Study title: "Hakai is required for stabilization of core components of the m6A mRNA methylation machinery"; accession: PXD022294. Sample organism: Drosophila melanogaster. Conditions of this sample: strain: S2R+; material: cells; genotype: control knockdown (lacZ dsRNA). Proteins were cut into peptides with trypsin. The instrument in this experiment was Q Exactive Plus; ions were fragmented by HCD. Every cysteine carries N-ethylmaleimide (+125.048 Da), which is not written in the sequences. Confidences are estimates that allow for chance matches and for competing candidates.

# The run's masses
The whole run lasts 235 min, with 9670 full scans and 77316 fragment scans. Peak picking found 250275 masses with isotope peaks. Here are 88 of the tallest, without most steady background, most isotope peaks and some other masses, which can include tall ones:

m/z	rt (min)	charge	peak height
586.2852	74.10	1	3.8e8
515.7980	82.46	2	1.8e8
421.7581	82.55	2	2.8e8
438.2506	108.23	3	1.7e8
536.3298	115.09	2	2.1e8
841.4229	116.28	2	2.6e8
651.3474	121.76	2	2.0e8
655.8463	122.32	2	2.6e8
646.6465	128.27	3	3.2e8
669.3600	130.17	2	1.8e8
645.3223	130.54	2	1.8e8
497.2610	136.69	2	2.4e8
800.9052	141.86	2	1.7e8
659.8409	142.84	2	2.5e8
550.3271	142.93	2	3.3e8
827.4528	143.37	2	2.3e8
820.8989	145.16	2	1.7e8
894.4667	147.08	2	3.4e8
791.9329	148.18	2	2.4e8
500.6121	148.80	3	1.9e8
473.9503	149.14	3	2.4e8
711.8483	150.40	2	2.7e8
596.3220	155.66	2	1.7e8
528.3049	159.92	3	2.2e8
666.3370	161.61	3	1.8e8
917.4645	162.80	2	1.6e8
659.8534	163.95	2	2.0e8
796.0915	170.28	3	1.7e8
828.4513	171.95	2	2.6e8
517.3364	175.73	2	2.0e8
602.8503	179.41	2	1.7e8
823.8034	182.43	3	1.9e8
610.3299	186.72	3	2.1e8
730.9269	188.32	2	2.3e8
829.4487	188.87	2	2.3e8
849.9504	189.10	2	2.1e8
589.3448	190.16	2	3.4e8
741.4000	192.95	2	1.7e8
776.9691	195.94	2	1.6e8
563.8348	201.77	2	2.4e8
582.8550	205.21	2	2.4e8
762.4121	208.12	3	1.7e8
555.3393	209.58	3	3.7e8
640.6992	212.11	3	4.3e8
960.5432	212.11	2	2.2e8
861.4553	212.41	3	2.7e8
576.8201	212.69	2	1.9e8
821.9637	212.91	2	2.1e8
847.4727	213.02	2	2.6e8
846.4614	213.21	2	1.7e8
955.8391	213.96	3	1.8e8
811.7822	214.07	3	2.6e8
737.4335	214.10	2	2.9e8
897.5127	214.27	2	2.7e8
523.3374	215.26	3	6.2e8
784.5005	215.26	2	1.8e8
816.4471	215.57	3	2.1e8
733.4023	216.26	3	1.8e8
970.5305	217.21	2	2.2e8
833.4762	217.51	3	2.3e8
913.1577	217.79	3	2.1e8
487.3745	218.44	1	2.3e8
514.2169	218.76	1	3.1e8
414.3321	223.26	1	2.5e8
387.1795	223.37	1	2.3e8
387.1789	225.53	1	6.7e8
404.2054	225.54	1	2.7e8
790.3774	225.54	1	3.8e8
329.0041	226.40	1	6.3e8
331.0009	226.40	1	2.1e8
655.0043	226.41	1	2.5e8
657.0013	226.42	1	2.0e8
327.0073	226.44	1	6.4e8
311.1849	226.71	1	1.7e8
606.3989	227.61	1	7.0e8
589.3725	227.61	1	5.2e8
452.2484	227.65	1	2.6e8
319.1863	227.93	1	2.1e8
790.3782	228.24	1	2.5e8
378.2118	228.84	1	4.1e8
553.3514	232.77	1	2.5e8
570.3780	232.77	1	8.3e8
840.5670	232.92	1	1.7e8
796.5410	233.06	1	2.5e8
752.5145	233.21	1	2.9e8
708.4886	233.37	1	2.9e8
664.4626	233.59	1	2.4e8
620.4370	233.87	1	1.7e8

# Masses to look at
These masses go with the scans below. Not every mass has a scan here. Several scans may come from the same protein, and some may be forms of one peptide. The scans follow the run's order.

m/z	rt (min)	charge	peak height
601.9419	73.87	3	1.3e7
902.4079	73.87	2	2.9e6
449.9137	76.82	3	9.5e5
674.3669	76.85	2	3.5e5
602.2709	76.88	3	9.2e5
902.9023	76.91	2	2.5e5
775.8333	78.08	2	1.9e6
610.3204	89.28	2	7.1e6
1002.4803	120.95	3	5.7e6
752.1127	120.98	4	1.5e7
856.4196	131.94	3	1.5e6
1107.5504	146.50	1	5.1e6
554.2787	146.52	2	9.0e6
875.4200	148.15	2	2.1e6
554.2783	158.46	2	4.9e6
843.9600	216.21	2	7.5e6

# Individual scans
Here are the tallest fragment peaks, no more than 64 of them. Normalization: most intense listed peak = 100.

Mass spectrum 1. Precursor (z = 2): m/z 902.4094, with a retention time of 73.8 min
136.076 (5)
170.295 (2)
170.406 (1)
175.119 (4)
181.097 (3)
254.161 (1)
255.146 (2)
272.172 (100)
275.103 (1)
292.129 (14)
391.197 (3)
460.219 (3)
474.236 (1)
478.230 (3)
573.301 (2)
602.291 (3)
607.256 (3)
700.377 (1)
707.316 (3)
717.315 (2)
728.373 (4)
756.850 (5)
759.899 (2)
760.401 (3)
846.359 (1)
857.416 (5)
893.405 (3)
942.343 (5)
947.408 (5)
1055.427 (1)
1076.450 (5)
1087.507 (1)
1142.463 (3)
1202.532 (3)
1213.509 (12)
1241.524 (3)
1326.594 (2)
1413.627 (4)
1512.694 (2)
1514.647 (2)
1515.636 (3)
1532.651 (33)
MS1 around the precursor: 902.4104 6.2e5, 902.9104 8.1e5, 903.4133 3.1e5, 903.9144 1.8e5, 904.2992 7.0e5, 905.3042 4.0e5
Peptide candidates:
1. YQVSIHETEDTNDPR 0.99
Interpreted peaks:
mz,ion
136.076,immonium Y
175.119,y_1
254.161,y_2-H2O
255.146,y_2-NH3
272.172,y_2
275.103,b_2-NH3
292.129,b_2
391.197,b_3
460.219,b_4-H2O
478.230,b_4
573.301,b_5-H2O
602.291,y_5
607.256,y_10++
700.377,a_6
707.316,y_12++
717.315,y_6
728.373,b_6
756.850,y_13++
846.359,y_7
857.416,b_7
893.405,precursor-H2O++
947.408,y_8
1076.450,y_9
1087.507,b_9
1202.532,b_10
1213.509,y_10
1326.594,y_11
1413.627,y_12
1512.694,y_13
1514.647,b_13-H2O
1515.636,b_13-NH3
1532.651,b_13

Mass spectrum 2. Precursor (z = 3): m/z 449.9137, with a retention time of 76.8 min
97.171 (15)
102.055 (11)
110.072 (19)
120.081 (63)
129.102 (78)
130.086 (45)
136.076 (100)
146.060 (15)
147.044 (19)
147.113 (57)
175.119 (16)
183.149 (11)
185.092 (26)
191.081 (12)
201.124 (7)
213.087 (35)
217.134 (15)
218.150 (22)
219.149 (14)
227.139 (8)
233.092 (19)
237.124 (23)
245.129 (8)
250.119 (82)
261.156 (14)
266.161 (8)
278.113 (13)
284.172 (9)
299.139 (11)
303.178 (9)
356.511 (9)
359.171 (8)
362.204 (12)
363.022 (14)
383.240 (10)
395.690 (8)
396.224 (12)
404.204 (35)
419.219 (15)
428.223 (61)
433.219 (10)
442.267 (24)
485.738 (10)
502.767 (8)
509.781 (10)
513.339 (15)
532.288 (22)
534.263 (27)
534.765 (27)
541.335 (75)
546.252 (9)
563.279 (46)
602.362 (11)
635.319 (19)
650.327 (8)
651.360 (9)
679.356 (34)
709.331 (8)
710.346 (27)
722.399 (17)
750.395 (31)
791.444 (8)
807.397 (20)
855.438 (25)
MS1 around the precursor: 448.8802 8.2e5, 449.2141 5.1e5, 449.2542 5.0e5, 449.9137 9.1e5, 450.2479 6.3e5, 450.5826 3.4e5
Peptide candidates:
1. KIAEVPFNSTNK 0.99
Interpreted peaks:
mz,ion
102.055,immonium E
120.081,immonium F
129.102,y_1-H2O
130.086,y_1-NH3
147.113,y_1
261.156,y_2
359.171,int PFN
362.204,y_3
395.690,y_7-NH3++
404.204,y_7++
442.267,b_4
513.339,a_5
541.335,b_5
546.252,y_5-NH3
563.279,y_5
710.346,y_6
807.397,y_7

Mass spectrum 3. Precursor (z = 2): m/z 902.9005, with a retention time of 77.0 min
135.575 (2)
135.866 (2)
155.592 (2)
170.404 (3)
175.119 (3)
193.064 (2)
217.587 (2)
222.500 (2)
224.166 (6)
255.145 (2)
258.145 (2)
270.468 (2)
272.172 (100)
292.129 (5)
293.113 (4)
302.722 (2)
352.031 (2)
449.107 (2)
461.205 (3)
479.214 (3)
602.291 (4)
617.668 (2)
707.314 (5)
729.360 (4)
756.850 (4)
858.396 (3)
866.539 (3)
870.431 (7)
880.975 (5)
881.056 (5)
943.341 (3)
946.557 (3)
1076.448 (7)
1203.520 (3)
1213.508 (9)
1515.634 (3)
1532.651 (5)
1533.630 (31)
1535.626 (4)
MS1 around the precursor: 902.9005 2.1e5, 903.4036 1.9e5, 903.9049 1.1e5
Relative to scan 1, the neutral mass is about 0.98 Da heavier. The peaks in common include that scan's y_1, y_2, y_5, y_9, y_10, y_12++ and y_13++. Shifted by that mass: that scan's b_2 to 293.113, b_4 to 479.214, b_6 to 729.360, b_7 to 858.396, b_10 to 1203.520.
Peptide candidates:
1. YQ(deam)VSIHETEDTNDPR 0.98
Interpreted peaks:
mz,ion
175.119,y_1
255.145,y_2-NH3
272.172,y_2
293.113,b_2
461.205,b_4-H2O
479.214,b_4
602.291,y_5
707.314,y_12++
729.360,b_6
756.850,y_13++
858.396,b_7
1076.448,y_9
1203.520,b_10
1213.508,y_10
1515.634,b_13-H2O
1533.630,b_13

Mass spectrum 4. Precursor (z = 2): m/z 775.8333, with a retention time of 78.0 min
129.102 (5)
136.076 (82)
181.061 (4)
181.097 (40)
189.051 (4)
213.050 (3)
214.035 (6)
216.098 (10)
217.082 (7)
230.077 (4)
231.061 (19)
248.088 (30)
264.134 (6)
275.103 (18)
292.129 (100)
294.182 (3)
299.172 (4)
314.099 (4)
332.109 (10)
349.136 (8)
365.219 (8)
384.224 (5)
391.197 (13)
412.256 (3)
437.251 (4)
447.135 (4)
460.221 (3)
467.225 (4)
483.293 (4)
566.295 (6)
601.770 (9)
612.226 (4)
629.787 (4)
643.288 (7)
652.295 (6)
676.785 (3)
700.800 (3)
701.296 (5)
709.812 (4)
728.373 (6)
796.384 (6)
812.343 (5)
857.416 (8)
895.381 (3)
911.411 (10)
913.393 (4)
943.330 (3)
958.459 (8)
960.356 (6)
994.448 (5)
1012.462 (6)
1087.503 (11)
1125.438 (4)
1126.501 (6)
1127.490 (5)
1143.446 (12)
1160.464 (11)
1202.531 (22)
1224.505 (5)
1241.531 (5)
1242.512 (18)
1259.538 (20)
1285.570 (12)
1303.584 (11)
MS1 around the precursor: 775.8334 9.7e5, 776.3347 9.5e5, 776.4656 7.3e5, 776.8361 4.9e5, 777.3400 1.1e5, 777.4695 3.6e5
Relative to scan 1, this peptide measures about 253.15 Da lighter. The peaks in common include that scan's b_2, b_3, b_6, b_7, b_9 and b_10. Moved by the same mass: scan 1's y_5 to 349.136 (y_3 here), y_10 to 960.356 (y_8 here), y_12 to 1160.464 (y_10 here), y_13 to 1259.538 (y_11 here).
Peptide candidates:
1. YQVSIHETEDTND 0.99
Interpreted peaks:
mz,ion
136.076,immonium Y
216.098,int TN
217.082,int DT
230.077,y_2-H2O
231.061,y_2-NH3
248.088,y_2
264.134,a_2
275.103,b_2-NH3
292.129,b_2
332.109,y_3-NH3
349.136,y_3
391.197,b_3
437.251,int VSIH
447.135,y_4-NH3
460.221,b_4-H2O
467.225,int SIHE
601.770,b_10++
643.288,b_11-H2O++
652.295,b_11++
700.800,b_12-NH3++
701.296,b_12-NH3++ iso1
728.373,b_6
857.416,b_7
943.330,y_8-NH3
958.459,b_8
960.356,y_8
1087.503,b_9
1143.446,y_10-NH3
1160.464,y_10
1202.531,b_10
1241.531,y_11-H2O
1242.512,y_11-NH3
1259.538,y_11
1285.570,b_11-H2O
1303.584,b_11

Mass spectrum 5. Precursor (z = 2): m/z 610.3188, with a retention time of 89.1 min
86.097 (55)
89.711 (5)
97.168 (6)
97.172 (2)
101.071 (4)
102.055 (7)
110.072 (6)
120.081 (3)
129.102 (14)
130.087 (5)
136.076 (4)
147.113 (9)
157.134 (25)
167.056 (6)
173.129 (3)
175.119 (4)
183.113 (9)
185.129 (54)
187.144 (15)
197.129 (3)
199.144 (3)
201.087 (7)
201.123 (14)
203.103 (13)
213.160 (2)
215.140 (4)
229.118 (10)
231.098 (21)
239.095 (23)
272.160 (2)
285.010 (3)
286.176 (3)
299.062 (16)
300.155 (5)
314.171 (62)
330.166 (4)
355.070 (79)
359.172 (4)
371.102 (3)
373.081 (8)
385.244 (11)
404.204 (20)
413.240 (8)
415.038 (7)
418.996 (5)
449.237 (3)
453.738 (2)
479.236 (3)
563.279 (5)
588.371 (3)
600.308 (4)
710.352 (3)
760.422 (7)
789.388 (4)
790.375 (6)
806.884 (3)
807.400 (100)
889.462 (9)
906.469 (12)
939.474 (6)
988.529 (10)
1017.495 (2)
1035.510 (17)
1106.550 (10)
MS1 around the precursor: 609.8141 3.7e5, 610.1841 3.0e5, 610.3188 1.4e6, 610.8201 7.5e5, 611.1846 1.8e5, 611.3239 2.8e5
Relative to scan 2, this peptide measures about 128.10 Da lighter. Recurring here: scan 2's y_1, y_5, y_6, y_7 and y_7++. Moved by the same mass: scan 2's b_4 to 314.171 (b_3 here), b_5 to 413.240 (b_4 here).
Peptide candidates:
1. IAEVPFNSTNK 0.99
Interpreted peaks:
mz,ion
86.097,immonium L/I
102.055,immonium E
120.081,immonium F
129.102,y_1-H2O
130.087,y_1-NH3
147.113,y_1
157.134,a_2
185.129,b_2
197.129,int VP
201.087,int AE
201.123,int EV-CO
229.118,int EV
286.176,a_3
300.155,int AEV
314.171,b_3
359.172,int PFN
385.244,a_4
404.204,y_7++
413.240,b_4
449.237,y_4
453.738,y_8++
563.279,y_5
710.352,y_6
789.388,y_7-H2O
790.375,y_7-NH3
807.400,y_7
906.469,y_8
1017.495,y_9-H2O
1035.510,y_9
1106.550,y_10

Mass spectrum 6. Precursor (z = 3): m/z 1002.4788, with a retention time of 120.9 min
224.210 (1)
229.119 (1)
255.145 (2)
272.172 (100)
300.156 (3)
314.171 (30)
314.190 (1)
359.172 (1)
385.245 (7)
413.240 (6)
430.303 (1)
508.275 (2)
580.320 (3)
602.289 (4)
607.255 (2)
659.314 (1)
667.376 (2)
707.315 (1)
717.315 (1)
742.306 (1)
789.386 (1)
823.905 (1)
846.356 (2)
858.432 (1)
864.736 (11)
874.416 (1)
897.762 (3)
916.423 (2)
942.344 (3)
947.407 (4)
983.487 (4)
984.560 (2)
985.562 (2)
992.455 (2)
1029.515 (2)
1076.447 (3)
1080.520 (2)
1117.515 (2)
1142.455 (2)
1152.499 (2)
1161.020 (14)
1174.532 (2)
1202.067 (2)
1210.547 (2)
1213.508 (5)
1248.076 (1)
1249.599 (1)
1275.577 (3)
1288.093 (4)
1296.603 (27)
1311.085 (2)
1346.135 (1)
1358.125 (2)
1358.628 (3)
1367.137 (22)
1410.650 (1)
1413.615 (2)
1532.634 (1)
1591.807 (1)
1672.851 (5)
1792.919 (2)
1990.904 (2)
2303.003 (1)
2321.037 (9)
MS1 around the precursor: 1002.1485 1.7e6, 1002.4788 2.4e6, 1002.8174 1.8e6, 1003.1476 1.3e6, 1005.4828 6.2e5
Peptide candidates:
1. IAEVPFNSTNKYQVSIHETEDTNDPR isolated at M+1 0.99
Interpreted peaks:
mz,ion
229.119,int EV
255.145,y_2-NH3
272.172,y_2
300.156,int AEV
314.171,b_3
359.172,int PFN
385.245,a_4
413.240,b_4
602.289,y_5
607.255,y_10++
707.315,y_12++
717.315,y_6
846.356,y_7
858.432,b_8
897.762,y_23+++
947.407,y_8
1029.515,b_18++
1076.447,y_9
1117.515,y_19++
1174.532,y_20++
1202.067,b_21++
1213.508,y_10
1248.076,y_21++
1288.093,y_22-NH3++
1296.603,y_22++
1346.135,y_23++
1358.125,b_24-H2O++
1358.628,b_24-NH3++
1367.137,b_24++
1410.650,y_24++
1413.615,y_12
1591.807,b_14

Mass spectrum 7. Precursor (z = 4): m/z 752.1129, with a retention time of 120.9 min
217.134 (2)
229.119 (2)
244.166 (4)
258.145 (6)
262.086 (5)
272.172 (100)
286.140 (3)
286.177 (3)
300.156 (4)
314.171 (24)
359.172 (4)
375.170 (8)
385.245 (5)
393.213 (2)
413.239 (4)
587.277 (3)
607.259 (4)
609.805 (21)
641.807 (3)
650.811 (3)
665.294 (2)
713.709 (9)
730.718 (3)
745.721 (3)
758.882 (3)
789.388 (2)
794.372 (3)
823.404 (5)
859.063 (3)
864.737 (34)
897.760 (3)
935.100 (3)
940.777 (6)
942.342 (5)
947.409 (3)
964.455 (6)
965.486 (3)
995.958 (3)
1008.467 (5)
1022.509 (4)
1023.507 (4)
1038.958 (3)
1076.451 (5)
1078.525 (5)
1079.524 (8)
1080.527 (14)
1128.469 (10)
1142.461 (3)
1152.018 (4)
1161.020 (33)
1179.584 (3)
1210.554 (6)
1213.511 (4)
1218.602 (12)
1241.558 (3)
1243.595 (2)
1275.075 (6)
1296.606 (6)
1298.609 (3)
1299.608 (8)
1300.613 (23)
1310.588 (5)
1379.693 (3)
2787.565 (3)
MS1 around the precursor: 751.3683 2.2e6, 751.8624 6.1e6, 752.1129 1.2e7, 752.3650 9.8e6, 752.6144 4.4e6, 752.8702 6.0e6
Peptide candidates:
1. IAEVPFNSTNKYQVSIHETEDTNDPR isolated at M+1 0.85
2. something unlisted 0.15
Interpreted peaks:
mz,ion
229.119,int EV
272.172,y_2
286.177,a_3
300.156,int AEV
314.171,b_3
359.172,int PFN
385.245,a_4
413.239,b_4
607.259,y_10++
864.737,y_22+++
897.760,y_23+++
940.777,y_24+++
947.409,y_8
964.455,y_25+++
1076.451,y_9
1213.511,y_10
1243.595,b_22-H2O++
1296.606,y_22++
1300.613,b_23-H2O++

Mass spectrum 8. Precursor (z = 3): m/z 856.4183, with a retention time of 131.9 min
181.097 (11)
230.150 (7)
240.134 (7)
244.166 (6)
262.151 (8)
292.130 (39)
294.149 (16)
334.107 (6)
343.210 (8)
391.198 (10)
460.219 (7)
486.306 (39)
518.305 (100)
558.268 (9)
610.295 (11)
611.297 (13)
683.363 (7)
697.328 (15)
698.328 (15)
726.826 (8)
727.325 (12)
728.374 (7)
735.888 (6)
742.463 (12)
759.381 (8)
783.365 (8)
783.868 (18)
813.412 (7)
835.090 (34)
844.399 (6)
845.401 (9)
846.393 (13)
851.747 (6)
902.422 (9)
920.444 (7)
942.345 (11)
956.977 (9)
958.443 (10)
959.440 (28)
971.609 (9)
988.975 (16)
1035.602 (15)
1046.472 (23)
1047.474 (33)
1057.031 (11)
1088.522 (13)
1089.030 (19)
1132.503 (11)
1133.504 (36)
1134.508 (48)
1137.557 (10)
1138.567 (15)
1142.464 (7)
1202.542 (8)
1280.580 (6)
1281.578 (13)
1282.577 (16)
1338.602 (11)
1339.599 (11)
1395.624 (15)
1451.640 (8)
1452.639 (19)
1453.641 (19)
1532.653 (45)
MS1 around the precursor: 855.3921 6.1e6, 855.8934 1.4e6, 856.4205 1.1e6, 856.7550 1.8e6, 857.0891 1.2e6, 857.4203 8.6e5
Against scan 1, this peptide measures about 763.43 Da heavier. The peaks in common include that scan's b_2, b_3, b_6, b_10 and b_13. Moved by the same mass, divided by the ion's charge: scan 1's y_2 to 1035.602 (y_8 here), y_10++ to 988.975 (y_16++ here), y_12++ to 1089.030 (y_18++ here), y_13++ to 1138.567 (y_19++ here).
Peptide candidates:
1. YQVSIHETEDTNDPRYLLVM(ox)K 0.90
Interpreted peaks:
mz,ion
230.150,y_2-CH4SO
292.130,b_2
294.149,y_2
391.198,b_3
460.219,b_4-H2O
486.306,y_8-CH4SO++
518.305,y_8++
683.363,y_11++
728.374,b_6
742.463,int PRYLLV
759.381,y_19+++
835.090,precursor-CH4SO+++
920.444,y_15++
956.977,y_16-CH4SO++
971.609,y_8-CH4SO
988.975,y_16++
1035.602,y_8
1057.031,y_18-CH4SO++
1089.030,y_18++
1137.557,b_19++
1138.567,y_19++
1202.542,b_10
1532.653,b_13

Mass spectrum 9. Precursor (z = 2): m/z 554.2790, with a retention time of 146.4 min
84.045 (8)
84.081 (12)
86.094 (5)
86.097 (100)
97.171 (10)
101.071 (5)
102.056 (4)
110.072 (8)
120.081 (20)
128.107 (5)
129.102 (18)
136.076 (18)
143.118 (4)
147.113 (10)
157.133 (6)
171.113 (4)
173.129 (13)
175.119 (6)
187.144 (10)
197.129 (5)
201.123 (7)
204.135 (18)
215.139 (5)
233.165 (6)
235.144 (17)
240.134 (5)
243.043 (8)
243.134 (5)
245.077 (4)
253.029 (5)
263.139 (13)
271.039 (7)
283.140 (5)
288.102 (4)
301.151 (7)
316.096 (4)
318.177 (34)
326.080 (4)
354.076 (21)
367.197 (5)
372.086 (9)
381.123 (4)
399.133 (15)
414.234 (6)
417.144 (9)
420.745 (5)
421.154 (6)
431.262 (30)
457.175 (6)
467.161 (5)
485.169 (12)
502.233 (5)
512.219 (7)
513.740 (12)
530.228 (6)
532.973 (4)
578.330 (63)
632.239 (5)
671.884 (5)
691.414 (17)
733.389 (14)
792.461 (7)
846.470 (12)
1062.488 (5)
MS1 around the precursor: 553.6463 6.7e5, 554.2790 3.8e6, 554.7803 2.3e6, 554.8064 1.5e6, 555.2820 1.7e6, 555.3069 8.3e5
Peptide candidates:
1. CSTIFINGK 0.99
Interpreted peaks:
mz,ion
84.081,immonium K-NH3
86.097,immonium L/I
120.081,immonium F
129.102,y_1-H2O
147.113,y_1
187.144,int TI-CO
197.129,int TI-H2O
204.135,y_2
215.139,int TI
288.102,a_2
301.151,y_3-NH3
316.096,b_2
318.177,y_3
399.133,b_3-H2O
414.234,y_4-NH3
417.144,b_3
431.262,y_4
502.233,a_4
512.219,b_4-H2O
530.228,b_4
578.330,y_5
691.414,y_6
792.461,y_7

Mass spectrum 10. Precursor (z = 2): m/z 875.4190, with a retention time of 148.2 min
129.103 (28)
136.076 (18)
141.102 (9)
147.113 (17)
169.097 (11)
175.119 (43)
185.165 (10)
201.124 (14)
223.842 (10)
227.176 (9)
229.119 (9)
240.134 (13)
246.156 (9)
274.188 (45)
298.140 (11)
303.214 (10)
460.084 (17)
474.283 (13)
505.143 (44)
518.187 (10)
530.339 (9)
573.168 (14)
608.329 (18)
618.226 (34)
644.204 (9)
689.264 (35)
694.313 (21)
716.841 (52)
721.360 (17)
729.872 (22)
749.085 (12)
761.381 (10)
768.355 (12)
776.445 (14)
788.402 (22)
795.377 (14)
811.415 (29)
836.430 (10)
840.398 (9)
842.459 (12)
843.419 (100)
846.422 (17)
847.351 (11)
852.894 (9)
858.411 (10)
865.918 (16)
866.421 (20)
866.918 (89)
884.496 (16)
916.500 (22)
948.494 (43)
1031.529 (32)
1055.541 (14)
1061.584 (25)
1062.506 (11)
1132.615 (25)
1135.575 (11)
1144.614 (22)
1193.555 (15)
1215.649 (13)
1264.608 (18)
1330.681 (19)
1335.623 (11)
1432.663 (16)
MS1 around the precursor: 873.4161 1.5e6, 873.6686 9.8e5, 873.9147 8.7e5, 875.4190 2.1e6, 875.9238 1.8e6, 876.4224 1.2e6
Peptide candidates:
1. CM(ox)ELALGDVM(ox)NIRK 0.99
Interpreted peaks:
mz,ion
129.103,y_1-H2O
147.113,y_1
303.214,y_2
505.143,b_3
530.339,y_4
618.226,b_4
689.264,b_5
776.445,y_6
843.419,precursor-CH4SO++
866.421,precursor-H2O++
884.496,y_8-CH4SO
948.494,y_8
1061.584,y_9
1132.615,y_10

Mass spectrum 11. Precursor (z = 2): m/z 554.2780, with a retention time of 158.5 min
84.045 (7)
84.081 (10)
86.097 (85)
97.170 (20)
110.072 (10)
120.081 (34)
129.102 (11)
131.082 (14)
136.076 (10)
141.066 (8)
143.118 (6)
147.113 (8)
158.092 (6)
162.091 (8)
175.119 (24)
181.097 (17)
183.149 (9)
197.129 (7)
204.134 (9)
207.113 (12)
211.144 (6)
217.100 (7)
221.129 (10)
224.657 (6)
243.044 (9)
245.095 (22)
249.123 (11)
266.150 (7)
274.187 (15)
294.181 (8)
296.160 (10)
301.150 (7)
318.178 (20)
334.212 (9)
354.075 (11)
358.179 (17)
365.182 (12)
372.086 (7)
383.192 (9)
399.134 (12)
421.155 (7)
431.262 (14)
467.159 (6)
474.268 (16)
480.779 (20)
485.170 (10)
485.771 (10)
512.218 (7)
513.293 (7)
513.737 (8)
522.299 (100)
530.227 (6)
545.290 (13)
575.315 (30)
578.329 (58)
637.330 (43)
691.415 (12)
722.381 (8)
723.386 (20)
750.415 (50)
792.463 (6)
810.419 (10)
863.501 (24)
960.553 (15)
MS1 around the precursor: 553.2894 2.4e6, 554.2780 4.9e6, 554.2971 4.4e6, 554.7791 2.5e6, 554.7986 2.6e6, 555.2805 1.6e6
The same precursor as scan 9, but 12 min later. Shared peaks include scan 9's b_4, y_1, y_2, y_3, y_4, y_5, y_6 and y_7.
Peptide candidates:
1. CSTIFINGK 0.99
Interpreted peaks:
mz,ion
84.081,immonium K-NH3
86.097,immonium L/I
120.081,immonium F
129.102,y_1-H2O
147.113,y_1
204.134,y_2
301.150,y_3-NH3
318.178,y_3
399.134,b_3-H2O
431.262,y_4
512.218,b_4-H2O
530.227,b_4
578.329,y_5
691.415,y_6
792.463,y_7
Likely co-fragmented peptide: M(ox)PLIDFSIR (2+), giving y_1 175.119, b_2 245.095, b_3 358.179, y_5 637.330, y_6 750.415, y_7 863.501, y_8 960.553

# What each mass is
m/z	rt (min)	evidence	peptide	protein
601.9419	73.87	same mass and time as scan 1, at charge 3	YQVSIHETEDTNDPR	Atpalpha
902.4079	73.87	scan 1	YQVSIHETEDTNDPR	Atpalpha
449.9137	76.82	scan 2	KIAEVPFNSTNK	Atpalpha
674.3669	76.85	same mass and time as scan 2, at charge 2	KIAEVPFNSTNK	Atpalpha
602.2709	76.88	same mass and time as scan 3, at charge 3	YQ(deam)VSIHETEDTNDPR	Atpalpha
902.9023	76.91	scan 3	YQ(deam)VSIHETEDTNDPR	Atpalpha
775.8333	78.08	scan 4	YQVSIHETEDTND	Atpalpha
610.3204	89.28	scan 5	IAEVPFNSTNK	Atpalpha
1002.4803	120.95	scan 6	IAEVPFNSTNKYQVSIHETEDTNDPR isolated at M+1	Atpalpha
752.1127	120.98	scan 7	IAEVPFNSTNKYQVSIHETEDTNDPR isolated at M+1	Atpalpha
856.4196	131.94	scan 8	YQVSIHETEDTNDPRYLLVM(ox)K	Atpalpha
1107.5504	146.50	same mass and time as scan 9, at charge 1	CSTIFINGK	Atpalpha
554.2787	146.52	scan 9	CSTIFINGK	Atpalpha
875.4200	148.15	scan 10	CM(ox)ELALGDVM(ox)NIRK	Atpalpha
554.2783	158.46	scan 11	CSTIFINGK	Atpalpha
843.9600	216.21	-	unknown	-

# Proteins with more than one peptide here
- Scans 1, 2, 3, 4, 5, 6, 7, 8, 9, 10 and 11: 8 peptides of Sodium/potassium-transporting ATPase subunit alpha (Atpalpha, P13607). These scans cover residues 477-490, 494-526 and 536-544 of its 1041 residues.